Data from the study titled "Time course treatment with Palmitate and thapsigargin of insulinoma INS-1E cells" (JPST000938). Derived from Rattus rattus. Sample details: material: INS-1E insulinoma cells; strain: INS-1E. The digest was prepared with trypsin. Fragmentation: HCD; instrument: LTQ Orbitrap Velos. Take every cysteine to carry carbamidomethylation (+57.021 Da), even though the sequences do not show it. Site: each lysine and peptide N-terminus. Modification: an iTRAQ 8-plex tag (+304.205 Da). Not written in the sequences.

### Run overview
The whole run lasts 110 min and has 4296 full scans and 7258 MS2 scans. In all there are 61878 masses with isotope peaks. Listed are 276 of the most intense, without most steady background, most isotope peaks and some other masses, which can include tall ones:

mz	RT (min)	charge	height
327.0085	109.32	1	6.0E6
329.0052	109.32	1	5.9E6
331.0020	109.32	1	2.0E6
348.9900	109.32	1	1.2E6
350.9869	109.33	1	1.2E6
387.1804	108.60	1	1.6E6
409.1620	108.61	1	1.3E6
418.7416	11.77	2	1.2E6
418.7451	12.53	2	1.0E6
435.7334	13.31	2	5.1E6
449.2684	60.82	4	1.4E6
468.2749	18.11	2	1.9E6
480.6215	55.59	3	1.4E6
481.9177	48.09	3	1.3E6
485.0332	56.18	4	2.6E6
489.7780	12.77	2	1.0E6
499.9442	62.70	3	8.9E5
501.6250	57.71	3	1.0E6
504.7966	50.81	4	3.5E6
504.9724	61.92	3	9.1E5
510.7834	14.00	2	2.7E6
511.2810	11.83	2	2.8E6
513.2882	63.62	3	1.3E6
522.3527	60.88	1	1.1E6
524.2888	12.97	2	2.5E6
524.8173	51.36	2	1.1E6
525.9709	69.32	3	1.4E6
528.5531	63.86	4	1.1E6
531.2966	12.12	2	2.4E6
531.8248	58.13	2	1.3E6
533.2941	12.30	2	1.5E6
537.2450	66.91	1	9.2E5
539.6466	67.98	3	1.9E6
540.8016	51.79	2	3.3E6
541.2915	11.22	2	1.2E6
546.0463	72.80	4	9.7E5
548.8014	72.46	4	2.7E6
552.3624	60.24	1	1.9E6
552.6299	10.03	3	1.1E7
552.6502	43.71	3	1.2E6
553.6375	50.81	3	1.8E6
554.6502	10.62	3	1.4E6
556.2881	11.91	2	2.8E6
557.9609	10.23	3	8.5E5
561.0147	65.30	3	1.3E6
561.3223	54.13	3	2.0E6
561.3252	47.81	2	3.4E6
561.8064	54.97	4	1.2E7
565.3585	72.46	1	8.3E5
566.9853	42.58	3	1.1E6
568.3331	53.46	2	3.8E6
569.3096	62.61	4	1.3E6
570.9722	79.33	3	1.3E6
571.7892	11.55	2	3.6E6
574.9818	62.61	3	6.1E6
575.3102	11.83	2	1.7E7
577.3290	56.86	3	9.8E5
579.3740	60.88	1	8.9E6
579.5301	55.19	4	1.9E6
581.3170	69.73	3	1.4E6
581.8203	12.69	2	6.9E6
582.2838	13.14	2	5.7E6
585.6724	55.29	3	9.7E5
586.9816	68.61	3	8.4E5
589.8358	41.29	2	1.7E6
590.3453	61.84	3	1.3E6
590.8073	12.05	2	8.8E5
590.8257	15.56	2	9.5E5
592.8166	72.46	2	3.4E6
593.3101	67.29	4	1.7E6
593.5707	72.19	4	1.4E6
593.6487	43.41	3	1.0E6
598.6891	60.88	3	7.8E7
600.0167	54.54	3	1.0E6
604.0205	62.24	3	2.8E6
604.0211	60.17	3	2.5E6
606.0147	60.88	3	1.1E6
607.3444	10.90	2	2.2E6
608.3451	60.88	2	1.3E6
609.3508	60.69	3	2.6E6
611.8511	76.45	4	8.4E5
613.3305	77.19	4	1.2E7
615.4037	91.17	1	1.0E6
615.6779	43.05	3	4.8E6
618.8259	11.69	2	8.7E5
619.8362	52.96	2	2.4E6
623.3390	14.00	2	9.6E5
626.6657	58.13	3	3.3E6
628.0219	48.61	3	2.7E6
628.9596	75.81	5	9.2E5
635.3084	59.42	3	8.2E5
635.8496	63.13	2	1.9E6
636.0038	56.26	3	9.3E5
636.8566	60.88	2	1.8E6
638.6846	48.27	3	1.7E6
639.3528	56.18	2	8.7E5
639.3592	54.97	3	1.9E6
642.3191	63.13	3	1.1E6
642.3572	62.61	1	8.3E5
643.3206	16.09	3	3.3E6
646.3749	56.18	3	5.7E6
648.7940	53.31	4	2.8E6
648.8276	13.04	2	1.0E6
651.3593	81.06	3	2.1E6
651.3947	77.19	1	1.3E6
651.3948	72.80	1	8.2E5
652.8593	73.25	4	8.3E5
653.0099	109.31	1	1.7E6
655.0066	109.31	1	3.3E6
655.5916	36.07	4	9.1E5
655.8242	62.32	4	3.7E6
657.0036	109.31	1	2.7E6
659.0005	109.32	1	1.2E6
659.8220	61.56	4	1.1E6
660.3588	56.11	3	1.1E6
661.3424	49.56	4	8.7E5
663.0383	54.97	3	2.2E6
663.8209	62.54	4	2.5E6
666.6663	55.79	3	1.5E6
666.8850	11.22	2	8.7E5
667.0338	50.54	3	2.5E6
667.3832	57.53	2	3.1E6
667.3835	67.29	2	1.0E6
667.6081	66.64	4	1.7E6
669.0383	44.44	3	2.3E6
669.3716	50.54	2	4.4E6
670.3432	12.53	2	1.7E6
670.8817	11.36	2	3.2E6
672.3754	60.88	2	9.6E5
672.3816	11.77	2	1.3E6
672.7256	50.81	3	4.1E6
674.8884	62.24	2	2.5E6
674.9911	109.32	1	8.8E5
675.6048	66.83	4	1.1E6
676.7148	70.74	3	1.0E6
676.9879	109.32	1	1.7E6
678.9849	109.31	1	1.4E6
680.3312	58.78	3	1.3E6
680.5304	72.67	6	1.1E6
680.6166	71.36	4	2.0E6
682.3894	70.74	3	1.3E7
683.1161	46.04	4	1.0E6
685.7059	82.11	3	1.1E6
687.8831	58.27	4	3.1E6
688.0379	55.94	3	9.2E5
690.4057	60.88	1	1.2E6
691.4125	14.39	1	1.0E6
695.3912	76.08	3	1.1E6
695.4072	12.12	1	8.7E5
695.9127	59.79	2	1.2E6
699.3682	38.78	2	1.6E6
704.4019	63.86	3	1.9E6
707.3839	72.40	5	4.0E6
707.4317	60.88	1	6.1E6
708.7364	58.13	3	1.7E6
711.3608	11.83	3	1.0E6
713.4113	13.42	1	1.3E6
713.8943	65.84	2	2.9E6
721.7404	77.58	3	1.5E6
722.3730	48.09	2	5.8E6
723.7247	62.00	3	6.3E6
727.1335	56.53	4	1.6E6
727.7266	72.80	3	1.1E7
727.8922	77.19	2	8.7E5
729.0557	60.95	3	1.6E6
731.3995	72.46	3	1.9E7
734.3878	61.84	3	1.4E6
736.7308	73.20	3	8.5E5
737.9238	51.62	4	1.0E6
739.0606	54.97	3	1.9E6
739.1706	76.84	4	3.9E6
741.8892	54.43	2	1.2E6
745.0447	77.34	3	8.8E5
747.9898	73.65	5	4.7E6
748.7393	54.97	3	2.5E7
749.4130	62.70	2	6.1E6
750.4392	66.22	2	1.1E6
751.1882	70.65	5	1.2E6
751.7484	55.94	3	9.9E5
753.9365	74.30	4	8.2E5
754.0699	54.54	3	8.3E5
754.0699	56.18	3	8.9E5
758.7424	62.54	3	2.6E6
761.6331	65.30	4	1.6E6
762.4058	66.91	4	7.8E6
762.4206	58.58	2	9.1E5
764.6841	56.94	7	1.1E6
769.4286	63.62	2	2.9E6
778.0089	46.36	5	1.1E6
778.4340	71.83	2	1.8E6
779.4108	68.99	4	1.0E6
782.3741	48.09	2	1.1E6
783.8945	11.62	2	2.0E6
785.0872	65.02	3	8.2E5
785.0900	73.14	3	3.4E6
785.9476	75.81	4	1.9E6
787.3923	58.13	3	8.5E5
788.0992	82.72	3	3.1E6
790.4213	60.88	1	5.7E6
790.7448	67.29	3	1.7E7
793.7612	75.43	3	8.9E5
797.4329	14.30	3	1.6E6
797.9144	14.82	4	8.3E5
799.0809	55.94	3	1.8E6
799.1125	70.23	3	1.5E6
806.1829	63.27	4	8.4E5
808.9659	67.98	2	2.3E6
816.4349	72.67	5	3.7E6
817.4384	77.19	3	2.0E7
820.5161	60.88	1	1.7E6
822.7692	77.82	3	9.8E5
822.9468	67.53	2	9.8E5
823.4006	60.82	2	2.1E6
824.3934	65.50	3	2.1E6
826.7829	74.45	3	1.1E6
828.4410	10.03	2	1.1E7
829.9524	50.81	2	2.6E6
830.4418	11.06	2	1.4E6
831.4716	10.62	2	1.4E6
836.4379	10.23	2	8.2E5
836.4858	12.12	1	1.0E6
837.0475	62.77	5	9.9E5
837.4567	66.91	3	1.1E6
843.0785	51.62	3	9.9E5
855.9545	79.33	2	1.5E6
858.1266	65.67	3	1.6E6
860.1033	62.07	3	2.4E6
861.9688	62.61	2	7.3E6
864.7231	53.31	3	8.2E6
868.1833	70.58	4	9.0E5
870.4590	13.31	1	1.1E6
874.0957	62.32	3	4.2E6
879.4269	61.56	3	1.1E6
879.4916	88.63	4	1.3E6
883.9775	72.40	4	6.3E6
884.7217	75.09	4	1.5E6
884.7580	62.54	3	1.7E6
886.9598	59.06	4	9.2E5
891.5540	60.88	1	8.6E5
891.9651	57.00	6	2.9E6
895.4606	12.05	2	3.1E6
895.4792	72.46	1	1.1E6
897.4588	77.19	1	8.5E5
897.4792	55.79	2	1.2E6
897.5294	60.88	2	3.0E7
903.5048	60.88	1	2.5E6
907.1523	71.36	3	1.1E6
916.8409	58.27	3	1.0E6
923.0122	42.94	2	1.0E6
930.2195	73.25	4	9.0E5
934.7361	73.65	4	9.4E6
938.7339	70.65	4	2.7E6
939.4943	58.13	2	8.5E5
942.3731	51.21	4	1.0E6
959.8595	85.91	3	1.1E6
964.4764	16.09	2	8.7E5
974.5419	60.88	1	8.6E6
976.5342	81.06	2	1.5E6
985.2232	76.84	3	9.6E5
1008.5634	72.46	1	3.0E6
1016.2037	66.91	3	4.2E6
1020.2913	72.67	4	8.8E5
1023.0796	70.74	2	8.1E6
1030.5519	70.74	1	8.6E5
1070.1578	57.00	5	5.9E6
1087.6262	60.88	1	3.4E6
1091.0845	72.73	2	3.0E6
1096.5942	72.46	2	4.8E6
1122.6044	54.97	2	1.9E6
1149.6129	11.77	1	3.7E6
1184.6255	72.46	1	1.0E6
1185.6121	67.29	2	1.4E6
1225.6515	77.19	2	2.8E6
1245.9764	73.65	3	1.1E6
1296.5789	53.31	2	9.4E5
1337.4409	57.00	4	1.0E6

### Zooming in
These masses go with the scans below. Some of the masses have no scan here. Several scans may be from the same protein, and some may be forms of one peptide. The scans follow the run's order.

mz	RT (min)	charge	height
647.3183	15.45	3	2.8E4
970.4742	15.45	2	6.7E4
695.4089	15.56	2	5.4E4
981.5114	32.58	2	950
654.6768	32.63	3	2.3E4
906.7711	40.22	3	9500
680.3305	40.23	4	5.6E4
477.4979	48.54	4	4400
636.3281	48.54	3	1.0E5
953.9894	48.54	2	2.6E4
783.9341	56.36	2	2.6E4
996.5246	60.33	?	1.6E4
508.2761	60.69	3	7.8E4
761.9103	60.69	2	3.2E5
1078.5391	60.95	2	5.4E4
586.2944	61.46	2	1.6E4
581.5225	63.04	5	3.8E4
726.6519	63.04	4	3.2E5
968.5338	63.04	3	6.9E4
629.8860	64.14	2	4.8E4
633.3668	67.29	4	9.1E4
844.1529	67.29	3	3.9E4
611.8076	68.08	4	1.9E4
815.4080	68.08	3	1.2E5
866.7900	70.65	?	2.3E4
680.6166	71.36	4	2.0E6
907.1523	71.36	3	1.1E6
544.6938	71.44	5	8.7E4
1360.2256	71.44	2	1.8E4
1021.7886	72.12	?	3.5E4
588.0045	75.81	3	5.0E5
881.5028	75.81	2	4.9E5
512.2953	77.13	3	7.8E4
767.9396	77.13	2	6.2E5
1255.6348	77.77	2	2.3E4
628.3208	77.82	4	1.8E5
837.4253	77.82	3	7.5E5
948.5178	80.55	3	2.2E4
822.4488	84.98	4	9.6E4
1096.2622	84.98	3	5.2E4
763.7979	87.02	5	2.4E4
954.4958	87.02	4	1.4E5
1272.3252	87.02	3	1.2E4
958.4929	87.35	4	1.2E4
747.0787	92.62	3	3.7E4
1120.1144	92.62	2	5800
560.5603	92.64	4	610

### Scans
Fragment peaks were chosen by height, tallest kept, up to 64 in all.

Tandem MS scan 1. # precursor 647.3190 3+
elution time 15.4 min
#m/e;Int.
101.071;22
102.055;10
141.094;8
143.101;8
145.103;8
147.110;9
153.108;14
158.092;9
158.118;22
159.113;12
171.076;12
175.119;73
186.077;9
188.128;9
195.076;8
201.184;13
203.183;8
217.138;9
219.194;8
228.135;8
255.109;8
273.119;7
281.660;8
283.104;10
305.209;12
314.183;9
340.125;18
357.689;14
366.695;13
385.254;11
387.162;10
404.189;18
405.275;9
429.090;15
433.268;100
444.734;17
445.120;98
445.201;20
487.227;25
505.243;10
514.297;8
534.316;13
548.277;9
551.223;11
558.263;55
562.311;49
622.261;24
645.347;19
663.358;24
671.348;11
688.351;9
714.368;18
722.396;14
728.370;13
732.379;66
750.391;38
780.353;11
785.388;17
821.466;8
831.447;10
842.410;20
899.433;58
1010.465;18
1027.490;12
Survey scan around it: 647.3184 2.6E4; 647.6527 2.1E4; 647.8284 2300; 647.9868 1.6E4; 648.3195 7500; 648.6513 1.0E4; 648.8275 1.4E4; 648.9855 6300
Fragment ions: y1 +R at 175.12; y3 +ND at 404.19; y4 +M(ox) at 551.22; y5 +A at 622.26; b1 +Q at 433.27; b2 +E at 562.31; b3 +T at 663.36; b4 +S at 750.39; y1-NH3 at 158.09; y2-NH3 at 273.12; y3-NH3 at 387.16; y4-CH4SO at 487.23; y5-CH4SO at 558.26; y6-CH4SO at 671.35; y7-CH4SO at 728.37; y8-CH4SO at 785.39; y9-CH4SO at 842.41; y9-NH3^2+ at 445.20; y10-CH4SO at 899.43; y11-CH4SO at 1027.49; b3-H2O at 645.35; b4-H2O at 732.38; b5-H2O at 831.45; a1 at 405.28; a2 at 534.32; a4 at 722.40; VQ internal at 228.14; imm. Q at 101.07; imm. E at 102.06; tag ion at 305.21
Candidates, best first:
1. QETSVQGGGGLAM(ox)NDR [firm, 99%]
From: Inner nuclear membrane protein Man1 (Lemd3, A0A8I6GK62, Rattus norvegicus)

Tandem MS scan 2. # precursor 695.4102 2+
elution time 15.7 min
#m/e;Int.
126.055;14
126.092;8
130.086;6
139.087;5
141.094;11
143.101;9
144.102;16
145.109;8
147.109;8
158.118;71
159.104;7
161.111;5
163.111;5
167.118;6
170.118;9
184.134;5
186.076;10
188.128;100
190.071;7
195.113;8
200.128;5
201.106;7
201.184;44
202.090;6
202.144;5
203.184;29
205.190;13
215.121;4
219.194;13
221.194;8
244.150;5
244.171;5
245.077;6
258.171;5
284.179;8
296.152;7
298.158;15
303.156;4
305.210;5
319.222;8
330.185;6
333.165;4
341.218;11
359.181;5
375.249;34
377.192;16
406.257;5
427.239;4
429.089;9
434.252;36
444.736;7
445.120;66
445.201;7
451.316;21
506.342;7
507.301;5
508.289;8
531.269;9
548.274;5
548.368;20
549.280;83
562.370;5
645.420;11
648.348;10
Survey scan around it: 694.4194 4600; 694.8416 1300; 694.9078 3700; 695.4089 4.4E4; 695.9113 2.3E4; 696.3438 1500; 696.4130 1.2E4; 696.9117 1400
Fragment ions: y1 +K at 451.32; y2 +P at 548.37; y3 +P at 645.42; b1 +E at 434.25; b2 +D at 549.28; b3 +V at 648.35; b2-H2O at 531.27; a1 at 406.26; tag ion at 305.21
Candidates, best first:
1. EDVPPPK [firm, 99%]
From: Coxsackievirus and adenovirus receptor homolog (Cxadr, Q9R066, Rattus norvegicus)

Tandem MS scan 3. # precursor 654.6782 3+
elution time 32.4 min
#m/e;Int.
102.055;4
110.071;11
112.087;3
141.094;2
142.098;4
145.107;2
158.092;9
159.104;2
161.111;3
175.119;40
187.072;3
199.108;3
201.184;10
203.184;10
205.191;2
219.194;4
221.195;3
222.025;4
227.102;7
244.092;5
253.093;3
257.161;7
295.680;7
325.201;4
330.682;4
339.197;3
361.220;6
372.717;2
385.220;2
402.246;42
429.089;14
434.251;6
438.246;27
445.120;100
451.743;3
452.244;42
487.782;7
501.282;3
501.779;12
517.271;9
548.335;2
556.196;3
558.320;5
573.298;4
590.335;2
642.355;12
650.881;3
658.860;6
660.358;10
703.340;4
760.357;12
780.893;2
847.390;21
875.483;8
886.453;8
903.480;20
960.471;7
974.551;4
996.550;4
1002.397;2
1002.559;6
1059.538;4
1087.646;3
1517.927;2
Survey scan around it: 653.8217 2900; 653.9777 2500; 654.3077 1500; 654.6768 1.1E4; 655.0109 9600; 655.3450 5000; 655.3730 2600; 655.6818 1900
Fragment ions: y1 +R at 175.12; y4 +GAV at 402.25; y5 +D at 517.27; y7 +GE at 703.34; y8 +G at 760.36; y9 +S at 847.39; y10 +L at 960.47; y11 +V at 1059.54; b1 +E at 434.25; b2^2+ +R at 295.68; b3^2+ +S at 339.20; b5 +PE at 903.48; b5^2+ at 452.24; b6 +V at 1002.56; b6^2+ at 501.78; b7^2+ +L at 558.32; b10^2+ +SGG at 658.86; b12^2+ +ED at 780.89; y1-NH3 at 158.09; y2-NH3 at 257.16; y4-NH3 at 385.22; b3-NH3 at 660.36; b3-NH3^2+ at 330.68; b5-NH3 at 886.45; a5 at 875.48; a6 at 974.55; GE internal at 187.07; PE-CO internal at 199.11; PE internal at 227.10; GGE internal at 244.09; imm. E at 102.06; imm. R-NH3 at 112.09
Candidates, best first:
1. ERSPEVLSGGEDGAVR [firm, 99%]
From: THO complex subunit 6 homolog (Thoc6, Q6AY87, Rattus norvegicus)

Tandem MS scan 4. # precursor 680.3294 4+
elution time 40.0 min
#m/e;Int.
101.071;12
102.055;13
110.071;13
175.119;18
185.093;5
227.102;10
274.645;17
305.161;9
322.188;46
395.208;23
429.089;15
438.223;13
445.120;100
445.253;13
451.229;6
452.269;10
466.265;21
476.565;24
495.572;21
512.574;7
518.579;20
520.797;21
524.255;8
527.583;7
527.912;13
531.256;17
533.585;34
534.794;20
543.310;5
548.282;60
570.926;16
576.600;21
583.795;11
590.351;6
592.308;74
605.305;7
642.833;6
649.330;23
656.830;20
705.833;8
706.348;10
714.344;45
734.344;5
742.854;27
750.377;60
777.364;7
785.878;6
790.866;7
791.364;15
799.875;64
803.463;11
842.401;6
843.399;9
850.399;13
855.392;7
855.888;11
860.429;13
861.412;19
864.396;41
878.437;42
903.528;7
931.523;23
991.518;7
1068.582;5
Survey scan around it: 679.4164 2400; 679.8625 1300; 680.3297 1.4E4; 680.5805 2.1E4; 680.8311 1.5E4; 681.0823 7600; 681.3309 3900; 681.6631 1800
Fragment ions: y1 +R at 175.12; y2 +F at 322.19; y3 +E at 451.23; y4 +P at 548.28; y4^2+ at 274.65; y5 +T at 649.33; y6 +T at 750.38; y7 +Q at 878.44; y8 +L at 991.52; b2 +RE at 590.35; b4 +VN at 803.46; b5 +Q at 931.52; b5^2+ at 466.27; b6 +H at 1068.58; b6^2+ at 534.79; b7^2+ +D at 592.31; b7^3+ at 395.21; b8^2+ +E at 656.83; b8^3+ at 438.22; b9^2+ +D at 714.34; b9^3+ at 476.57; b10^2+ +G at 742.85; b10^3+ at 495.57; b11^2+ +N at 799.88; b11^3+ at 533.59; b12^2+ +E at 864.40; b12^3+ at 576.60; y2-NH3 at 305.16; y4-NH3 at 531.26; y7-H2O at 860.43; y7-NH3 at 861.41; b7-NH3^2+ at 583.80; b9-NH3^2+ at 705.83; b10-NH3^2+ at 734.34; b11-H2O^2+ at 790.87; b11-NH3^2+ at 791.36; b12-H2O^2+ at 855.39; b12-NH3^2+ at 855.89; a5 at 903.53; PE internal at 227.10; imm. Q at 101.07; imm. E at 102.06; imm. H at 110.07
Candidates, best first:
1. REVNQHDEDGNELQTTPEFR [firm, 99%]
From: Protein CUSTOS (Custos, Q5I034, Rattus norvegicus)

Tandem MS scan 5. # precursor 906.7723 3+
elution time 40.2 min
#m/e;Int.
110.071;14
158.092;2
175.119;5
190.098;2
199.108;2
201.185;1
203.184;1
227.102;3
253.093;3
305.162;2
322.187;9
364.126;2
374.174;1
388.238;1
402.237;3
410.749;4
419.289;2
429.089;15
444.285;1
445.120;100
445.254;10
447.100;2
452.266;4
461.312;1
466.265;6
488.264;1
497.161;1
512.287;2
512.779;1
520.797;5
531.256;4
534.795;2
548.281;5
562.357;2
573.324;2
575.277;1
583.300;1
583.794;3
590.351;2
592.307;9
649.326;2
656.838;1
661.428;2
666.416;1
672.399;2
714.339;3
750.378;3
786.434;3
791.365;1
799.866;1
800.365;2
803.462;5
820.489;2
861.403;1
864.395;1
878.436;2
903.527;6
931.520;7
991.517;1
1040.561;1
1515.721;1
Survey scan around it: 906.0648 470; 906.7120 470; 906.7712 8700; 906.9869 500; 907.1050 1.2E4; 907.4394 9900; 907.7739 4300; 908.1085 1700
The same neutral mass as scan 4, in a different charge state and at about the same time. Shared peaks include that scan's b12^2+, y1, y2, y4, y5, y6, y7 and y8.
Fragment ions: y1 +R at 175.12; y2 +F at 322.19; y4 +PE at 548.28; y5 +T at 649.33; y6 +T at 750.38; y7 +Q at 878.44; y8 +L at 991.52; b1 +R at 461.31; b2 +E at 590.35; b4 +VN at 803.46; b4^2+ at 402.24; b5 +Q at 931.52; b5^2+ at 466.27; b6^2+ +H at 534.80; b7^2+ +D at 592.31; b8^2+ +E at 656.84; b9^2+ +D at 714.34; b11^2+ +GN at 799.87; b12^2+ +E at 864.40; y1-NH3 at 158.09; y2-NH3 at 305.16; y4-NH3 at 531.26; y7-NH3 at 861.40; b2-NH3 at 573.32; b3-NH3 at 672.40; b4-NH3 at 786.43; b7-H2O^2+ at 583.30; b7-NH3^2+ at 583.79; b11-NH3^2+ at 791.37; a2 at 562.36; a3 at 661.43; a5 at 903.53; PEF internal at 374.17; HDED internal at 497.16; imm. H at 110.07; b11^2+ iso1 at 800.37
Candidates, best first:
1. REVNQHDEDGNELQTTPEFR [firm, 99%]
From: Protein CUSTOS (Custos, Q5I034, Rattus norvegicus)

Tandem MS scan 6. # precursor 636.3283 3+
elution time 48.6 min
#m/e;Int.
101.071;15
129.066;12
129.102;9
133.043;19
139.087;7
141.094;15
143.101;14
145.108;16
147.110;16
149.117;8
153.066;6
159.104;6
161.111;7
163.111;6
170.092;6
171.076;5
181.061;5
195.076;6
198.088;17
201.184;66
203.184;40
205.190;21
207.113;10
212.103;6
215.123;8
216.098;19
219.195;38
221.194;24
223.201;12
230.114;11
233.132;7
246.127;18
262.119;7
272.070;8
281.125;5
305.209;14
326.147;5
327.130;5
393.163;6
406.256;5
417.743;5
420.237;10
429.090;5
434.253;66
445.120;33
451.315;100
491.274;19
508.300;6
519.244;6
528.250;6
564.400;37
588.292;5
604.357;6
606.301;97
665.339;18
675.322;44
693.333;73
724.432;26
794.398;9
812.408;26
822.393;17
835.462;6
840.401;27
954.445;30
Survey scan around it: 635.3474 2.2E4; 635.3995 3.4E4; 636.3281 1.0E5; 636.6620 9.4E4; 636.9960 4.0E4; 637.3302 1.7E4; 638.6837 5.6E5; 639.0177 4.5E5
Fragment ions: y1 +K at 451.32; y2 +L at 564.40; y3 +C at 724.43; b1 +E at 434.25; b2 +G at 491.27; b3 +D at 606.30; b4 +S at 693.33; b5 +F at 840.40; b6 +N at 954.45; y4-NH3 at 835.46; b3-H2O at 588.29; b4-H2O at 675.32; b5-H2O at 822.39; a1 at 406.26; a4 at 665.34; a5 at 812.41; NT-H2O internal at 198.09; TQ-H2O internal at 212.10; NT internal at 216.10; TQ internal at 230.11; FN internal at 262.12; imm. Q at 101.07; imm. C(cam) at 133.04; tag ion at 305.21
Candidates, best first:
1. EGDSFNTQCLK [firm, 99%]
From: Trafficking protein particle complex subunit 12 (Trappc12, D3ZE49, Rattus norvegicus)

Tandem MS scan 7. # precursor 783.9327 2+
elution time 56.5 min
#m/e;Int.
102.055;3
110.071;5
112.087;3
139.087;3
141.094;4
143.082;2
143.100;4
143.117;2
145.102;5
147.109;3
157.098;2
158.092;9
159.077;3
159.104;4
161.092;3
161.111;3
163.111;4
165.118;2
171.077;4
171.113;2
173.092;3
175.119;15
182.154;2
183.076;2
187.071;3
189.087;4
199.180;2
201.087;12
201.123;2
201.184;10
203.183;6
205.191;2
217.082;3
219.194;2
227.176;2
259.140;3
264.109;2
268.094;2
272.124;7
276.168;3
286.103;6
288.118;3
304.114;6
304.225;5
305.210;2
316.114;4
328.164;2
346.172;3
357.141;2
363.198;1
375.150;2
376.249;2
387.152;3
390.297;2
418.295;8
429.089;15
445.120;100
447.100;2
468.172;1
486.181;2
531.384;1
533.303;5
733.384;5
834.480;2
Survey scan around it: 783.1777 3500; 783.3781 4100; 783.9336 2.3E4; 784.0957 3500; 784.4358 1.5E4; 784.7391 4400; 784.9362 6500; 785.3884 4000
Fragment ions: y1 +R at 175.12; y2 +T at 276.17; y3 +S at 363.20; y5 +AV at 533.30; y7 +AE at 733.38; b1 +L at 418.30; b2 +L at 531.38; b5 +STD at 834.48; y1-NH3 at 158.09; y2-NH3 at 259.14; y3-NH3 at 346.17; a1 at 390.30; imm. E at 102.06; imm. R-NH3 at 112.09; tag ion at 305.21
Candidates, best first:
1. LLSTDAEAVSTR [firm, 99%]
From: Transcription initiation factor TFIID subunit 7 (Taf7, A0A8I6ABH9, Rattus norvegicus)

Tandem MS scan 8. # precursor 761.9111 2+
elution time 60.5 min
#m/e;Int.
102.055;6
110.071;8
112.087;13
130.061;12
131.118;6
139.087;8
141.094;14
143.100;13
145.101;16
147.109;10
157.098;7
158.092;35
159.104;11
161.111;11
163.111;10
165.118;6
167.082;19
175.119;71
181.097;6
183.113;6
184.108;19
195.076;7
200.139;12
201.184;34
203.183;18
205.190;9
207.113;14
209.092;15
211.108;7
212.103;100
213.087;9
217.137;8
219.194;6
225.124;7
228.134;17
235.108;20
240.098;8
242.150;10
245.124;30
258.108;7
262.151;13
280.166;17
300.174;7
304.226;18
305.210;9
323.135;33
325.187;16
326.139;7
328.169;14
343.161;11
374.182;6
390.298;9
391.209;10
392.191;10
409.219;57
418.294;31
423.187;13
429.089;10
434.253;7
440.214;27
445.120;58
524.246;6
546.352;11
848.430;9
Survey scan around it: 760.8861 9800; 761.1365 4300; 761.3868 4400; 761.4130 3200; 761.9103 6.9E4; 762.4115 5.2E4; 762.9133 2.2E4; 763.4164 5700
Fragment ions: y1 +R at 175.12; y2 +S at 262.15; y3 +F at 409.22; y4 +D at 524.25; y7 +PNL at 848.43; b1 +L at 418.29; b2 +Q at 546.35; y1-NH3 at 158.09; y2-NH3 at 245.12; y3-H2O at 391.21; y3-NH3 at 392.19; a1 at 390.30; PNL internal at 325.19; NLD internal at 343.16; PNLD internal at 440.21; imm. E at 102.06; imm. R-NH3 at 112.09; tag ion at 305.21
Candidates, best first:
1. LQEPNLDFSR [firm, 99%]
From: Nucleoporin 205 (Nup205, A0A8I5ZJ67, Rattus norvegicus)

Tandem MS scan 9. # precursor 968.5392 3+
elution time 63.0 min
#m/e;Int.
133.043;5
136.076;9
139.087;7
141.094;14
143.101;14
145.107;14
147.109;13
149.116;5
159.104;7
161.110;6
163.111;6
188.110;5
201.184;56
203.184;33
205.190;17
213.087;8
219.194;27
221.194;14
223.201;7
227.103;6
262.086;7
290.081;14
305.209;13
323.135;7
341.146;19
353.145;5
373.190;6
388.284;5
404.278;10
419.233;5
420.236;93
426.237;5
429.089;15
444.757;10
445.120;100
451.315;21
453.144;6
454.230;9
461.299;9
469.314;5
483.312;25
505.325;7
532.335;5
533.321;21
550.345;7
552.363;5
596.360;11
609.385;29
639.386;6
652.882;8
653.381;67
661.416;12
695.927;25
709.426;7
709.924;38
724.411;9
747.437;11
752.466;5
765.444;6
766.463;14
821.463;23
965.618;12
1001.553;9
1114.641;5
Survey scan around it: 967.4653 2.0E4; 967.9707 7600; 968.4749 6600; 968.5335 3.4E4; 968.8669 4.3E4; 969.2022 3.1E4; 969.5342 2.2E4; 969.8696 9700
Fragment ions: y1 +K at 451.32; y2 +T at 552.36; y3 +G at 609.39; y4 +D at 724.41; y5 +P at 821.46; b1 +D at 420.24; b2 +I at 533.32; b3 +K at 965.62; b3^2+ at 483.31; b5^2+ +PE at 596.36; b6^2+ +N at 653.38; b7^2+ +L at 709.92; b8^2+ +L at 766.46; a2 at 505.33; PEN-H2O internal at 323.14; PEN internal at 341.15; LVC internal at 373.19; CEY internal at 453.14; PENL internal at 454.23; imm. C(cam) at 133.04; imm. Y at 136.08; tag ion at 305.21
Candidates, best first:
1. DIKPENLLVCEYPDGTK [firm, 99%]
From: Serine/threonine-protein kinase DCLK2 (Dclk2, Q5MPA9, Rattus norvegicus)

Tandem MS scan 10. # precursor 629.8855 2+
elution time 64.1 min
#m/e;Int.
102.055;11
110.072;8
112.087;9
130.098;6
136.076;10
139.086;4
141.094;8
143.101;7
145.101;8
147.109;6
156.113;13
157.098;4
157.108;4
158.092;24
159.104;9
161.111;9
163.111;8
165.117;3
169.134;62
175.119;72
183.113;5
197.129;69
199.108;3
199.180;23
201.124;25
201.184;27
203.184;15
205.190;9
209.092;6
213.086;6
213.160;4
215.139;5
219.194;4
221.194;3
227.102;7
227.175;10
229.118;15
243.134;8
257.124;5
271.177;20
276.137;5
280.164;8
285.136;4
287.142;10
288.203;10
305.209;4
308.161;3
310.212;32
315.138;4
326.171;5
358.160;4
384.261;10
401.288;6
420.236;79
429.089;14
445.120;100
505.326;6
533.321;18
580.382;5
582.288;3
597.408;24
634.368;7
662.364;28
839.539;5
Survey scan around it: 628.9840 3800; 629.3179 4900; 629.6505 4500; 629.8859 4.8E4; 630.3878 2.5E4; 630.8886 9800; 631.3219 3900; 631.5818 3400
Fragment ions: y1 +R at 175.12; y2 +L at 288.20; y3 +L at 401.29; y5 +PV at 597.41; y7 +LE at 839.54; b1 +D at 420.24; b2 +L at 533.32; b3 +E at 662.36; y1-H2O at 157.11; y1-NH3 at 158.09; y2-NH3 at 271.18; y3-NH3 at 384.26; y5-NH3 at 580.38; a2 at 505.33; a3 at 634.37; EPV-H2O internal at 308.16; PVL internal at 310.21; EPV internal at 326.17; imm. E at 102.06; imm. R-NH3 at 112.09; tag ion at 305.21
Candidates, best first:
1. DLEPVLLR [good, 90%]
From: Chordin (Chrd, Q63148, Rattus norvegicus)

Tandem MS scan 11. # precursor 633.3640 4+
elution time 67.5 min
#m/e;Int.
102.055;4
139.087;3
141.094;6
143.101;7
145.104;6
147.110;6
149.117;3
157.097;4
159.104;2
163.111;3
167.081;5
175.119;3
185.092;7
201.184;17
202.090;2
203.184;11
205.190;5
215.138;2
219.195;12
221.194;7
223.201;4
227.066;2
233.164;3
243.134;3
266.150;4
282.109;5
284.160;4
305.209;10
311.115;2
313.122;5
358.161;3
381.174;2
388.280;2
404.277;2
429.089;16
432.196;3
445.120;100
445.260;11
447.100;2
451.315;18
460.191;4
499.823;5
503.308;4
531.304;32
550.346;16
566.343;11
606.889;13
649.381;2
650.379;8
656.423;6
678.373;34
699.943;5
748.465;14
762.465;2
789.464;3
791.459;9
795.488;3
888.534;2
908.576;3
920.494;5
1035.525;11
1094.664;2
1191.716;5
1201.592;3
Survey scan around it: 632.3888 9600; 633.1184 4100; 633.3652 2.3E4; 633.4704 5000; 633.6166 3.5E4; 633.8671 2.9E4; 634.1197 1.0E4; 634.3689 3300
Fragment ions: y1 +K at 451.32; y2 +D at 566.34; y3^2+ +K at 499.82; y4^2+ +T at 550.35; y5^2+ +L at 606.89; y6^2+ +V at 656.42; y7^2+ +S at 699.94; y8^2+ +P at 748.47; b2 +PE at 531.30; b3 +F at 678.37; b4 +L at 791.46; b5 +E at 920.49; b6 +D at 1035.53; b8-H2O at 1201.59; a2 at 503.31; a3 at 650.38; PSV-H2O internal at 266.15; PSV internal at 284.16; LED internal at 358.16; TKD internal at 649.38; LTKD internal at 762.47; imm. E at 102.06; tag ion at 305.21
Candidates, best first:
1. PEFLEDPSVLTKDK [good, 90%]
From: Solute carrier family 25 member 3 (Tmpo, A0A8I6AFR4, Rattus norvegicus)

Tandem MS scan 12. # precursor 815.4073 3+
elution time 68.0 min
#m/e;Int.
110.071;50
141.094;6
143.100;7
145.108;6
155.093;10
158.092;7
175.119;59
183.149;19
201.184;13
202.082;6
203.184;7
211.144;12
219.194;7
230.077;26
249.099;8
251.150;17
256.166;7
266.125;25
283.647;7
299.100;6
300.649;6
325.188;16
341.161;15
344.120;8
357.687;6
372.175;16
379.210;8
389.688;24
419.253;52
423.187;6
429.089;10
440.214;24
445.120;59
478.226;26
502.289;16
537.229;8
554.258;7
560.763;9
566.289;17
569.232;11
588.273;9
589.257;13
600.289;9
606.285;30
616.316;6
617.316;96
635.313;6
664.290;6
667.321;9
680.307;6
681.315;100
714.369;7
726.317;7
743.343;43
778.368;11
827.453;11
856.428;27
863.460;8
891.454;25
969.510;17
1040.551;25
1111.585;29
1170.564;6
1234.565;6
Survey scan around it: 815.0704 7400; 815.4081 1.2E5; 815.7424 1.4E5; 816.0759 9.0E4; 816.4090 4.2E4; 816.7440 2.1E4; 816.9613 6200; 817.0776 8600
Fragment ions: y1 +R at 175.12; y4 +STD at 478.23; y5 +Q at 606.29; y6 +H at 743.34; y6^2+ at 372.18; y7 +L at 856.43; y8 +L at 969.51; y9 +A at 1040.55; y10 +A at 1111.59; b1 +N at 419.25; b2 +M(ox) at 566.29; b3 +D at 681.32; b4 +P at 778.37; b5 +L at 891.45; b8 +NDN at 1234.57; y1-NH3 at 158.09; y5-H2O at 588.27; y5-NH3 at 589.26; y6-NH3 at 726.32; b2-CH4SO at 502.29; b3-CH4SO at 617.32; b3-NH3 at 664.29; b4-CH4SO at 714.37; b5-CH4SO at 827.45; b8-CH4SO at 1170.56; a5 at 863.46; PL-CO internal at 183.15; ND-CO internal at 202.08; PL internal at 211.14; ND internal at 230.08; LH internal at 251.15; AAL internal at 256.17; HQ internal at 266.13; PLN internal at 325.19; NDN internal at 344.12; LHQ internal at 379.21; DPLN internal at 440.21; PLNDN internal at 554.26; imm. H at 110.07
Candidates, best first:
1. NM(ox)DPLNDNVAALLHQSTDR [firm, 99%]
From: Myosin heavy chain 14 (Myh14, A0A8I6A9A3, Rattus norvegicus)

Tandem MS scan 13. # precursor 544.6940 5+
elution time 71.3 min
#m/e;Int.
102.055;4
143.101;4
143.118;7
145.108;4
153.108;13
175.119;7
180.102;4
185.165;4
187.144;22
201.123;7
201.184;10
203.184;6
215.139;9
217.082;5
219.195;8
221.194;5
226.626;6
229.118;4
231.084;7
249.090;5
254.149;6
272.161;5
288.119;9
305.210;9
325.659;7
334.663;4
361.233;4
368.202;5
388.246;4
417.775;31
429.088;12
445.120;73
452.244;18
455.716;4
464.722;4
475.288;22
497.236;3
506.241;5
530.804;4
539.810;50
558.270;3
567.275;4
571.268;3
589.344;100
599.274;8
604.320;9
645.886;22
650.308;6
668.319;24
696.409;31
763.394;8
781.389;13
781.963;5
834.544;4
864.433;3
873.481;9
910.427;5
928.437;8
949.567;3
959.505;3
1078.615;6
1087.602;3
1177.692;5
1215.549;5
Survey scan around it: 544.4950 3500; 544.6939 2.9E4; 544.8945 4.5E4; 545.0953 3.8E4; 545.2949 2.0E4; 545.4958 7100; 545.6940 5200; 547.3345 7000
Fragment ions: y1 +R at 175.12; y3^2+ +NK at 361.23; y4 +I at 834.54; y4^2+ at 417.78; y5 +D at 949.57; y5^2+ at 475.29; y6 +E at 1078.62; y6^2+ at 539.81; y7 +V at 1177.69; y7^2+ at 589.34; y8^2+ +I at 645.89; y9^2+ +T at 696.41; b1 +M(ox) at 452.24; b3 +TD at 668.32; b5 +IM(ox) at 928.44; b8 +TEG at 1215.55; y6-H2O^2+ at 530.80; b3-CH4SO at 604.32; b3-H2O at 650.31; b4-H2O at 763.39; b5-CH4SO at 864.43; b5-H2O at 910.43; IT-CO internal at 187.14; DI-CO internal at 201.12; IT internal at 215.14; TD internal at 217.08; DI internal at 229.12; M(ox)T internal at 249.09; GIT-H2O internal at 254.15; GIT internal at 272.16; TEG internal at 288.12; imm. E at 102.06; tag ion at 305.21
Candidates, best first:
1. M(ox)TDIM(ox)TEGITIVEDINKR [firm, 99%]
From: Isoform 2 of Syntaxin-binding protein 1 (Stxbp1, P61765-2, Rattus norvegicus) (or a close relative)

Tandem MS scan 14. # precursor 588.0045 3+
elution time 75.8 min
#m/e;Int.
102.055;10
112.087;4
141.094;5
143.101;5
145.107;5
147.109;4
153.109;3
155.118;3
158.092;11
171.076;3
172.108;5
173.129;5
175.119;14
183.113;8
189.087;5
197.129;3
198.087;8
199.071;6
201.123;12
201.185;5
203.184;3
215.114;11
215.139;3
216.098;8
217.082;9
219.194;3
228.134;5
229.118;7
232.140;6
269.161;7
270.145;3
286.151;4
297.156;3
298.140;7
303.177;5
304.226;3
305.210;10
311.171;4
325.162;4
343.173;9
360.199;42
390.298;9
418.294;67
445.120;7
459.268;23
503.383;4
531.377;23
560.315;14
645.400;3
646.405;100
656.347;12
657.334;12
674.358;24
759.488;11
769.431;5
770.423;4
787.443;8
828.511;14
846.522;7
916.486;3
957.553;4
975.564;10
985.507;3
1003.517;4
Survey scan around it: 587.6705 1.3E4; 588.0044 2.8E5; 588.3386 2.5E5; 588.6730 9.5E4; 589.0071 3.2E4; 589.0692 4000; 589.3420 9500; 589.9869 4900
Fragment ions: y1 +R at 175.12; y2 +G at 232.14; y3 +A at 303.18; y4 +G at 360.20; y5 +V at 459.27; y6 +T at 560.32; y7 +N at 674.36; y8 +L at 787.44; y9 +E at 916.49; y10 +S at 1003.52; b1 +L at 418.29; b2 +L at 531.38; b3 +D at 646.41; b4 +I at 759.49; b5 +S at 846.52; b6 +E at 975.56; y1-NH3 at 158.09; y2-NH3 at 215.11; y3-NH3 at 286.15; y4-NH3 at 343.17; y7-H2O at 656.35; y7-NH3 at 657.33; y8-H2O at 769.43; y8-NH3 at 770.42; y10-H2O at 985.51; b5-H2O at 828.51; b6-H2O at 957.55; a1 at 390.30; a2 at 503.38; IS-CO internal at 173.13; IS-H2O internal at 183.11; SE-CO internal at 189.09; NT-H2O internal at 198.09; SE-H2O internal at 199.07; IS internal at 201.12; NT internal at 216.10; SE internal at 217.08; LN internal at 228.13; LD internal at 229.12; imm. E at 102.06; imm. R-NH3 at 112.09; tag ion at 305.21
Candidates, best first:
1. LLDISELNTVGAGR [firm, 99%]
From: Wolf-Hirschhorn syndrome candidate 2 (Human) (Nelfa, Q5U2N1, Rattus norvegicus)

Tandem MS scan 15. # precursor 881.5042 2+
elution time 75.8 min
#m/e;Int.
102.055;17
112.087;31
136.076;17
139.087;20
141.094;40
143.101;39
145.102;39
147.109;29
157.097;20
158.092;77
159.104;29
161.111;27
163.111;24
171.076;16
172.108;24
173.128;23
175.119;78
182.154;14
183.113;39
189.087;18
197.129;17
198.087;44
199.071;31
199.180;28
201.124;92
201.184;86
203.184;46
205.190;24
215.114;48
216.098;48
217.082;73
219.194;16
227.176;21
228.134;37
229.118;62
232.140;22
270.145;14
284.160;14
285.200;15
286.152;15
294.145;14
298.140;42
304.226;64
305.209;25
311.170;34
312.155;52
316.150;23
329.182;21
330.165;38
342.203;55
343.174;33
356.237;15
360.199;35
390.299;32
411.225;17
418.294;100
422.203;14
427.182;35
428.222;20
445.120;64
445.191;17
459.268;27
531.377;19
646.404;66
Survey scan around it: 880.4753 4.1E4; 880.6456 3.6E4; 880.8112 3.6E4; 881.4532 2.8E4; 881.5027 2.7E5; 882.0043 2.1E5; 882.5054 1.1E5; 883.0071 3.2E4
The same neutral mass as scan 14, in a different charge state and at about the same time. The peaks in common include that scan's b1, b2, b3, y1, y2, y4 and y5.
Fragment ions: y1 +R at 175.12; y2 +G at 232.14; y4 +GA at 360.20; y5 +V at 459.27; b1 +L at 418.29; b2 +L at 531.38; b3 +D at 646.40; y1-NH3 at 158.09; y2-NH3 at 215.11; y3-NH3 at 286.15; y4-NH3 at 343.17; a1 at 390.30; VGA internal at 228.13; DIS-H2O internal at 298.14; LNT-H2O internal at 311.17; ISE-H2O internal at 312.16; DIS internal at 316.15; LNT internal at 329.18; ISE internal at 330.17; LDI internal at 342.20; DISE internal at 445.19; imm. E at 102.06; imm. R-NH3 at 112.09; tag ion at 305.21
Candidates, best first:
1. LLDISELNTVGAGR [firm, 99%]
From: Wolf-Hirschhorn syndrome candidate 2 (Human) (Nelfa, Q5U2N1, Rattus norvegicus)

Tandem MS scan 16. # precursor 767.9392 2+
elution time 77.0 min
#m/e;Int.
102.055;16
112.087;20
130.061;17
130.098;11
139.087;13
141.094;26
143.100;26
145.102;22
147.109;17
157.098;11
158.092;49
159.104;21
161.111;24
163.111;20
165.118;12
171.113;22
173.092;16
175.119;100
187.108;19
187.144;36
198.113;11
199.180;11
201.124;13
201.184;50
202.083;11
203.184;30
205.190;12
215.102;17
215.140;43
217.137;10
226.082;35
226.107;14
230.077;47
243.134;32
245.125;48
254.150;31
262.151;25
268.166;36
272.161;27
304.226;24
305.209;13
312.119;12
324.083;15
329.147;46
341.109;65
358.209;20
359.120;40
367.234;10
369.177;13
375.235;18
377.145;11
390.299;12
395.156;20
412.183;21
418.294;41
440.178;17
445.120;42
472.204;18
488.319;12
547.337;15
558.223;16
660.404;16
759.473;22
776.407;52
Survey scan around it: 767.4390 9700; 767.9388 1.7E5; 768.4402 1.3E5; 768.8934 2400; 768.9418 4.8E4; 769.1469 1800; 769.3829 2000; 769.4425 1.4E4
Fragment ions: y1 +R at 175.12; y2 +S at 262.15; y3 +L at 375.24; y4 +I at 488.32; y6 +AT at 660.40; y7 +V at 759.47; b1 +I at 418.29; b2 +E at 547.34; b4 +ND at 776.41; y1-NH3 at 158.09; y2-NH3 at 245.13; y3-NH3 at 358.21; a1 at 390.30; VAT-H2O internal at 254.15; VAT internal at 272.16; NDV internal at 329.15; END-H2O internal at 341.11; END internal at 359.12; imm. E at 102.06; imm. R-NH3 at 112.09; tag ion at 305.21
Candidates, best first:
1. IENDVATILSR [firm, 99%]
From: Actin-binding protein WASF1 (Wasf1, Q5BJU7, Rattus norvegicus)

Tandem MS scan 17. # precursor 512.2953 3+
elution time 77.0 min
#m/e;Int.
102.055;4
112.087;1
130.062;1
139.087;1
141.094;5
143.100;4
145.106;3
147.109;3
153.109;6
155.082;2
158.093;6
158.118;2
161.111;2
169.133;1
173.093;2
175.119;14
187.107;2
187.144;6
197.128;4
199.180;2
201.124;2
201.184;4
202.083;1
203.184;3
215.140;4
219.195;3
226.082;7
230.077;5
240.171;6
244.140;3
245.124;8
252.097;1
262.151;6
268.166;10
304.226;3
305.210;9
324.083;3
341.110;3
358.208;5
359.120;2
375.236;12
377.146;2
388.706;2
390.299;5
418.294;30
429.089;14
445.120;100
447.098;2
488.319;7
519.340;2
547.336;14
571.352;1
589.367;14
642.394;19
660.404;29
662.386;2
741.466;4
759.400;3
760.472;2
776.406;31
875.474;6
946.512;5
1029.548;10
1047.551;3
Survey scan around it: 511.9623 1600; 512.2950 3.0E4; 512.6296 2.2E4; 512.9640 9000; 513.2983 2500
The same neutral mass as scan 16, in a different charge state and at about the same time. Shared peaks include that scan's b1, b2, b4, y1, y2, y3, y4 and y6.
Fragment ions: y1 +R at 175.12; y2 +S at 262.15; y3 +L at 375.24; y4 +I at 488.32; y5 +T at 589.37; y6 +A at 660.40; b1 +I at 418.29; b2 +E at 547.34; b4 +ND at 776.41; b5 +V at 875.47; b6 +A at 946.51; b7 +T at 1047.55; y1-NH3 at 158.09; y2-H2O at 244.14; y2-NH3 at 245.12; y3-NH3 at 358.21; y5-H2O at 571.35; y6-H2O at 642.39; y7-H2O at 741.47; b7-H2O at 1029.55; a1 at 390.30; a2 at 519.34; AT-H2O internal at 155.08; AT internal at 173.09; TI-CO internal at 187.14; TI-H2O internal at 197.13; LS internal at 201.12; ND-CO internal at 202.08; TI internal at 215.14; ND internal at 230.08; END-H2O internal at 341.11; END internal at 359.12; imm. E at 102.06; imm. R-NH3 at 112.09; tag ion at 305.21
Candidates, best first:
1. IENDVATILSR [firm, 99%]
From: Actin-binding protein WASF1 (Wasf1, Q5BJU7, Rattus norvegicus)

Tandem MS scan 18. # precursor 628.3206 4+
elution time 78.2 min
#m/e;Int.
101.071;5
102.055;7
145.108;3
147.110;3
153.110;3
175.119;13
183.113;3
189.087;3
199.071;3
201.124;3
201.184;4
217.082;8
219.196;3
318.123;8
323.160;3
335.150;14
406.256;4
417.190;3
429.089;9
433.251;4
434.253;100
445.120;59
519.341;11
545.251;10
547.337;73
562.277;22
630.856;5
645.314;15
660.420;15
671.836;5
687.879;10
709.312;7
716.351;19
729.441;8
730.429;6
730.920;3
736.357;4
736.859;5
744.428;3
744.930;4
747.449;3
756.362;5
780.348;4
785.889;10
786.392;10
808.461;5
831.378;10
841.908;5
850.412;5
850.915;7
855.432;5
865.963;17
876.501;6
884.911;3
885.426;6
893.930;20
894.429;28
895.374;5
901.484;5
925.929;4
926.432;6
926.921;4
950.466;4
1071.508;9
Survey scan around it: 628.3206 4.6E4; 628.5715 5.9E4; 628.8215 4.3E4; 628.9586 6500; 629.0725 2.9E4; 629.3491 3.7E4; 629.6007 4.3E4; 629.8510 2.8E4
Fragment ions: y1 +R at 175.12; y2 +C at 335.15; y4 +QV at 562.28; y5 +M(ox) at 709.31; y6 +A at 780.35; y7 +D at 895.37; y15^2+ at 925.93; b1 +E at 434.25; b2 +I at 547.34; b3 +L at 660.42; b4 +S at 747.45; b5 +E at 876.50; b8^2+ +VER at 630.86; b9^2+ +N at 687.88; b10^2+ +L at 744.43; b11^2+ +Q at 808.46; b12^2+ +D at 865.96; b13^2+ +A at 901.48; y2-NH3 at 318.12; y3-NH3 at 417.19; y4-NH3 at 545.25; y5-CH4SO at 645.31; y6-CH4SO at 716.35; y7-CH4SO at 831.38; y15-CH4SO^2+ at 893.93; b4-H2O at 729.44; a1 at 406.26; a2 at 519.34; LS-H2O internal at 183.11; SE-CO internal at 189.09; SE-H2O internal at 199.07; LS internal at 201.12; SE internal at 217.08; imm. Q at 101.07; imm. E at 102.06; b10^2+ iso1 at 744.93; y15-CH4SO^2+ iso1 at 894.43; y15^2+ iso1 at 926.43; y15^2+ iso2 at 926.92
Candidates, best first:
1. EILSEVERNLQDAM(ox)QVCR [firm, 99%]
From: T-complex protein 1 subunit gamma (Cct3, Q6P502, Rattus norvegicus)

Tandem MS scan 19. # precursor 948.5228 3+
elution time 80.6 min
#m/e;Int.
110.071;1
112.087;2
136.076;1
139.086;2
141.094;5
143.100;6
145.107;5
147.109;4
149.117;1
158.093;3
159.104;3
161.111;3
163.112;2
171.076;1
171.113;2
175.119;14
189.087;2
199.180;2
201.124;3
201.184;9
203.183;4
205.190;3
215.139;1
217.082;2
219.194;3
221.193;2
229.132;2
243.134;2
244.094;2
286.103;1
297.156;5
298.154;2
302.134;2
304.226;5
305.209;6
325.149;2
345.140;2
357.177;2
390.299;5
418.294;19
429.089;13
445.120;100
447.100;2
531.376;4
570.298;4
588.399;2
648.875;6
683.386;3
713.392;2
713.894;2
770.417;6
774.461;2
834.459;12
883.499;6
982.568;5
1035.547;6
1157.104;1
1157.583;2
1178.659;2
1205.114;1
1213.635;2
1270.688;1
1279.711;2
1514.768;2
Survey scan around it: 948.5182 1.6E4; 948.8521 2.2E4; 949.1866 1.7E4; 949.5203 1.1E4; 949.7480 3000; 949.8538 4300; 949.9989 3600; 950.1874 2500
Fragment ions: y1 +R at 175.12; y6 at 570.30; y7 +I at 683.39; y8 +S at 770.42; y9 +L at 883.50; y10 +V at 982.57; y13^2+ +TGR at 648.88; y14^2+ +E at 713.39; y16^2+ +LE at 834.46; y20^2+ at 1035.55; y23^2+ +GAD at 1157.10; y24^2+ +L at 1213.64; b1 +I at 418.29; b2 +L at 531.38; b3 +G at 588.40; b5 +AD at 774.46; y1-NH3 at 158.09; y2-NH3 at 229.13; y12-NH3 at 1178.66; y13-NH3 at 1279.71; y24-NH3^2+ at 1205.11; a1 at 390.30; GAD internal at 244.09; SVD internal at 302.13; IGD(-h2o)G internal at 325.15; GADT internal at 345.14; LGAD internal at 357.18; imm. R-NH3 at 112.09; tag ion at 305.21; y14^2+ iso1 at 713.89
Candidates, best first:
1. ILGADTSVDLEETGRVLSIGD(-h2o)GIAR [fair, 80%]
From: ATP synthase F(1) complex subunit alpha, mitochondrial (Atp5f1a, P15999, Rattus norvegicus), if the peptide is right

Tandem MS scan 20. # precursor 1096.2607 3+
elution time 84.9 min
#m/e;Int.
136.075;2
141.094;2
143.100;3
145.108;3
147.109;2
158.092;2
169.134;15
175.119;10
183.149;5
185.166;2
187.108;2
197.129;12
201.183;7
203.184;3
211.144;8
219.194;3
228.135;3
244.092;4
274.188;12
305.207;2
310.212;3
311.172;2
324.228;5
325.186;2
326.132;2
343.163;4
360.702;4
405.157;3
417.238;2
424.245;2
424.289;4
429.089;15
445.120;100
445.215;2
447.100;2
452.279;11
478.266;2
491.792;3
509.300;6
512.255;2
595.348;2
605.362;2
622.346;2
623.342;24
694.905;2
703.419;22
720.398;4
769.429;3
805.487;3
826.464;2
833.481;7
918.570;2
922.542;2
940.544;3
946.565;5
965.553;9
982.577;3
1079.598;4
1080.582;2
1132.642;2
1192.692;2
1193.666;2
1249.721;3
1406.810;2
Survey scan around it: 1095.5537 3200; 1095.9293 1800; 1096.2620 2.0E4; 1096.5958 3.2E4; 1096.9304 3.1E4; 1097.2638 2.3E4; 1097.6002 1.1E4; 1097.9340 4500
Fragment ions: y1 +R at 175.12; y2 +V at 274.19; y8 at 982.58; y8^2+ at 491.79; y10^2+ +LN at 605.36; y12^2+ +PV at 703.42; b1 +F at 452.28; b2 +G at 509.30; b3 +N at 623.34; b4 +P at 720.40; b5 +L at 833.48; b6 +L at 946.57; y1-NH3 at 158.09; y6-NH3 at 769.43; y8-NH3 at 965.55; y9-NH3 at 1079.60; y10-NH3 at 1192.69; y12-NH3^2+ at 694.91; a1 at 424.29; a3 at 595.35; a5 at 805.49; a6 at 918.57; PVL internal at 310.21; NPV internal at 311.17; PLL internal at 324.23; NPL internal at 325.19; VQD internal at 343.16; imm. Y at 136.08; tag ion at 305.21
Candidates, best first:
1. FGNPLLVQDVESYDPVLNPVLNREVR [good, 90%]
From: Cytoplasmic dynein 1 heavy chain 1 (Dync1h1, P38650, Rattus norvegicus)

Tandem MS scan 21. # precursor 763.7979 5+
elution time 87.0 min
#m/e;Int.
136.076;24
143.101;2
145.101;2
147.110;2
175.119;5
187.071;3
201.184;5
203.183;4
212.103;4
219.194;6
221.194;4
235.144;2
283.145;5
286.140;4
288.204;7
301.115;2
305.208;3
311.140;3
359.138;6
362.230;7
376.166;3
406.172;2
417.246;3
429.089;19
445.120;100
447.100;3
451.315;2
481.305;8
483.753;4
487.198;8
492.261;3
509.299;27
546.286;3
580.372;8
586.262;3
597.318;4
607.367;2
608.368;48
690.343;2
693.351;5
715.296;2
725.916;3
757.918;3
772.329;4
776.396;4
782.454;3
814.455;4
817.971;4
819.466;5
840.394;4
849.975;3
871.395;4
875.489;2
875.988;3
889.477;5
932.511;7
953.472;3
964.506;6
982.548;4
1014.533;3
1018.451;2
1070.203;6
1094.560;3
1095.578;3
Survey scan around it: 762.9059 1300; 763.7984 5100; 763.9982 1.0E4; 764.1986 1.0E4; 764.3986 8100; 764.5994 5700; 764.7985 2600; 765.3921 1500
Fragment ions: y1 +R at 175.12; y2 +L at 288.20; y3 +E at 417.25; y4 +E at 546.29; y5 +F at 693.35; y6 +M(ox) at 840.39; y7 +L at 953.47; y9^2+ +EK at 757.92; y10^2+ +L at 814.46; y11^2+ +A at 849.98; y13^2+ +ND at 964.51; y15^2+ +YV at 1095.58; b1 +G at 362.23; b2 +F at 509.30; b3 +V at 608.37; b5 +PN at 819.47; b7 +M(ox)Q at 1094.56; y6-CH4SO at 776.40; y7-CH4SO at 889.48; y9-CH4SO^2+ at 725.92; y10-CH4SO^2+ at 782.45; y11-CH4SO^2+ at 817.97; y13-CH4SO^2+ at 932.51; a2 at 481.31; a3 at 580.37; EG internal at 187.07; PN internal at 212.10; FY-CO internal at 283.15; VEG internal at 286.14; NDA internal at 301.12; FY internal at 311.14; PNM(ox) internal at 359.14; PNM(ox)Q internal at 487.20; PNM(ox)QV internal at 586.26; imm. Y at 136.08; tag ion at 305.21
Candidates, best first:
1. GFVPNM(ox)QVEGVFYVNDALEKLM(ox)FEELR [firm, 99%]
From: RNA-splicing ligase RtcB homolog (Rtcb, Q6AYT3, Rattus norvegicus)

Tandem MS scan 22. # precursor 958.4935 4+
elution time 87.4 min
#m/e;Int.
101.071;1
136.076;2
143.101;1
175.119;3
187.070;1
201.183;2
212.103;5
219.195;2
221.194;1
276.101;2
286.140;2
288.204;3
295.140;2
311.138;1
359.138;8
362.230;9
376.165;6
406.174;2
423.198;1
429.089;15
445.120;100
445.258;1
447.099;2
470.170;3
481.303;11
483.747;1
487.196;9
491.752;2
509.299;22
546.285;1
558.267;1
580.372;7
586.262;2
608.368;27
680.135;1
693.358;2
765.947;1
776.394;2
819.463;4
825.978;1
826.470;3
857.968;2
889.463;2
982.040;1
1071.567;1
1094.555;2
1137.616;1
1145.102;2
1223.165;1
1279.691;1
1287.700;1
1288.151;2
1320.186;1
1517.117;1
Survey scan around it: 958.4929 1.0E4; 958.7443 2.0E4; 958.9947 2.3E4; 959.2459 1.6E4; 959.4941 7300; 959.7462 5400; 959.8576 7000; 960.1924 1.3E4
Fragment ions: y1 +R at 175.12; y2 +L at 288.20; y4 +EE at 546.29; y5 +F at 693.36; y11^2+ at 857.97; b1 +G at 362.23; b2 +F at 509.30; b3 +V at 608.37; b5 +PN at 819.46; b7 +M(ox)Q at 1094.56; a2 at 481.30; a3 at 580.37; VEG internal at 286.14; PNM(ox) internal at 359.14; PNM(ox)Q internal at 487.20; PNM(ox)QV internal at 586.26; imm. Q at 101.07; imm. Y at 136.08
Candidates, best first:
1. GFVPNM(ox)QVEGVFYVNDALEKLM(diox)FEELR [speculative, 35%]
From: RNA-splicing ligase RtcB homolog (Rtcb, Q6AYT3, Rattus norvegicus), if the peptide is right

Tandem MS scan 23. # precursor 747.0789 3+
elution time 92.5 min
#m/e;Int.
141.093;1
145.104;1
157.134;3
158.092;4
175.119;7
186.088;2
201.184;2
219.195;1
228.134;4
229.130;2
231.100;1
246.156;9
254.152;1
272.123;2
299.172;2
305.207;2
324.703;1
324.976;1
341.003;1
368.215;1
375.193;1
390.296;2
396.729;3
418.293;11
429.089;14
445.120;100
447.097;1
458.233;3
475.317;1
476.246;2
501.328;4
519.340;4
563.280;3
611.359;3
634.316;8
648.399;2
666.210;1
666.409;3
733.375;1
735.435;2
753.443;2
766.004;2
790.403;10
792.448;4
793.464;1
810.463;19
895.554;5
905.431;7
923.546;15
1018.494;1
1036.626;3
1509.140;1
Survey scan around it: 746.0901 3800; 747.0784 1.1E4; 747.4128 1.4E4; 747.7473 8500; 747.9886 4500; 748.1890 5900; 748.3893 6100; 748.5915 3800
Fragment ions: y1 +R at 175.12; y2 +A at 246.16; y3 +E at 375.19; y4 +T at 476.25; y5 +S at 563.28; y6 +A at 634.32; y7 +V at 733.38; y8 +G at 790.40; y9 +D at 905.43; y10 +L at 1018.49; b1 +L at 418.29; b2 +T at 519.34; b3 +F at 666.41; b4 +S at 753.44; b5 +G at 810.46; b6 +L at 923.55; b7 +L at 1036.63; y1-NH3 at 158.09; y2-NH3 at 229.13; y4-H2O at 458.23; b2-H2O at 501.33; b3-H2O at 648.40; b4-H2O at 735.44; b5-H2O at 792.45; a1 at 390.30; a6 at 895.55; NA internal at 186.09; LN internal at 228.13; TE internal at 231.10; DGV internal at 272.12; LNA internal at 299.17; tag ion at 305.21; b5-H2O iso1 at 793.46
Candidates, best first:
1. LTFSGLLNALDGVASTEAR [firm, 99%]
From: Mitochondrial chaperone BCS1 (Bcs1l, A6JVV4, Rattus norvegicus)

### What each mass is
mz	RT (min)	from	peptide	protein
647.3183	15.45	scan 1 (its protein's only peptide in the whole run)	QETSVQGGGGLAM(ox)NDR	Lemd3 (rests on one peptide)
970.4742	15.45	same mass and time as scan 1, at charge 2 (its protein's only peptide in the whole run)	QETSVQGGGGLAM(ox)NDR	Lemd3 (rests on one peptide)
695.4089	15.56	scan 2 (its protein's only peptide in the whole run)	EDVPPPK	Cxadr (rests on one peptide)
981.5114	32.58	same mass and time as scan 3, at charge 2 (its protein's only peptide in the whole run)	ERSPEVLSGGEDGAVR	Thoc6 (rests on one peptide)
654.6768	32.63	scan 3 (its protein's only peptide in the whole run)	ERSPEVLSGGEDGAVR	Thoc6 (rests on one peptide)
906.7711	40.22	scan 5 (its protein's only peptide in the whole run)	REVNQHDEDGNELQTTPEFR	Custos (rests on one peptide)
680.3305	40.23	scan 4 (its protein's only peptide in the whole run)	REVNQHDEDGNELQTTPEFR	Custos (rests on one peptide)
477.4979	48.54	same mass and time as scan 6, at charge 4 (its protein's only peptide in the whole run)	EGDSFNTQCLK	Trappc12 (rests on one peptide)
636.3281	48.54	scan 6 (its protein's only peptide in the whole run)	EGDSFNTQCLK	Trappc12 (rests on one peptide)
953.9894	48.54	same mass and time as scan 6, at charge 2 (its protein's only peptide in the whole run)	EGDSFNTQCLK	Trappc12 (rests on one peptide)
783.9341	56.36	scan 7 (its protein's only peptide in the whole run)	LLSTDAEAVSTR	Taf7 (rests on one peptide)
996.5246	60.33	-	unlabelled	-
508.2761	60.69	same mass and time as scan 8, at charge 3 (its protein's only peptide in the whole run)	LQEPNLDFSR	Nup205 (rests on one peptide)
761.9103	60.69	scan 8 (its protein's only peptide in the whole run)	LQEPNLDFSR	Nup205 (rests on one peptide)
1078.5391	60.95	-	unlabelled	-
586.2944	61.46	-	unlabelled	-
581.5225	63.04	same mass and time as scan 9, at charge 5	DIKPENLLVCEYPDGTK	Dclk2
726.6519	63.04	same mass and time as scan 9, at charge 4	DIKPENLLVCEYPDGTK	Dclk2
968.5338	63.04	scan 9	DIKPENLLVCEYPDGTK	Dclk2
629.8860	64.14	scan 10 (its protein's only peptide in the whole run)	DLEPVLLR	Chrd (rests on one peptide)
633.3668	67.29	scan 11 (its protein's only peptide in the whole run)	PEFLEDPSVLTKDK	Tmpo (rests on one peptide)
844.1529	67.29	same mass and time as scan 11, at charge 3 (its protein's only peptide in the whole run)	PEFLEDPSVLTKDK	Tmpo (rests on one peptide)
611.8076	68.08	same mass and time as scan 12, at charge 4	NM(ox)DPLNDNVAALLHQSTDR	Myh14
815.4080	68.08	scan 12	NM(ox)DPLNDNVAALLHQSTDR	Myh14
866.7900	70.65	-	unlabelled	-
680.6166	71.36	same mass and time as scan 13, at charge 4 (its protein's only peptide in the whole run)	M(ox)TDIM(ox)TEGITIVEDINKR	Stxbp1 (or a close relative) (rests on one peptide)
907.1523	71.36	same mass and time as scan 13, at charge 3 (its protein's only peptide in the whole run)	M(ox)TDIM(ox)TEGITIVEDINKR	Stxbp1 (or a close relative) (rests on one peptide)
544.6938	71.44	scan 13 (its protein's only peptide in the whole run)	M(ox)TDIM(ox)TEGITIVEDINKR	Stxbp1 (or a close relative) (rests on one peptide)
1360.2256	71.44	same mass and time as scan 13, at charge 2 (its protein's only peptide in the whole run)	M(ox)TDIM(ox)TEGITIVEDINKR	Stxbp1 (or a close relative) (rests on one peptide)
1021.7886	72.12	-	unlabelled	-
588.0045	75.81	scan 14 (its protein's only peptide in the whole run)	LLDISELNTVGAGR	Nelfa (rests on one peptide)
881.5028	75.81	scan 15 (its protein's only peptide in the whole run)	LLDISELNTVGAGR	Nelfa (rests on one peptide)
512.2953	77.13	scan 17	IENDVATILSR	Wasf1
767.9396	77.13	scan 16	IENDVATILSR	Wasf1
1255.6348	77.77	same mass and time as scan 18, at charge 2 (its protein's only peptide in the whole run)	EILSEVERNLQDAM(ox)QVCR	Cct3 (rests on one peptide)
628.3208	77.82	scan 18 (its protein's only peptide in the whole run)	EILSEVERNLQDAM(ox)QVCR	Cct3 (rests on one peptide)
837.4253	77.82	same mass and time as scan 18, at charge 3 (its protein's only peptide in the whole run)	EILSEVERNLQDAM(ox)QVCR	Cct3 (rests on one peptide)
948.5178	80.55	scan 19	ILGADTSVDLEETGRVLSIGD(-h2o)GIAR (uncertain)	Atp5f1a, if the peptide is right
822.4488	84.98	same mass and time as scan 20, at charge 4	FGNPLLVQDVESYDPVLNPVLNREVR	Dync1h1
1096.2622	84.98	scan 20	FGNPLLVQDVESYDPVLNPVLNREVR	Dync1h1
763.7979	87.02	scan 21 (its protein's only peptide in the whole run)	GFVPNM(ox)QVEGVFYVNDALEKLM(ox)FEELR	Rtcb (rests on one peptide)
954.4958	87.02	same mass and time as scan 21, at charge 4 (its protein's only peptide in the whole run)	GFVPNM(ox)QVEGVFYVNDALEKLM(ox)FEELR	Rtcb (rests on one peptide)
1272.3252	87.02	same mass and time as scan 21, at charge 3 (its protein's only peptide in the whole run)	GFVPNM(ox)QVEGVFYVNDALEKLM(ox)FEELR	Rtcb (rests on one peptide)
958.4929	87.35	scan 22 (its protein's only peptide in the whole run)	GFVPNM(ox)QVEGVFYVNDALEKLM(diox)FEELR (only a guess)	Rtcb, if the peptide is right (rests on one peptide)
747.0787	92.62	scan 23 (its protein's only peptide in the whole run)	LTFSGLLNALDGVASTEAR	Bcs1l (rests on one peptide)
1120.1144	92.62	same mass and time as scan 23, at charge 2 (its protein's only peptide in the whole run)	LTFSGLLNALDGVASTEAR	Bcs1l (rests on one peptide)
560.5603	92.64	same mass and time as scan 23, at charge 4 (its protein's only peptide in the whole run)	LTFSGLLNALDGVASTEAR	Bcs1l (rests on one peptide)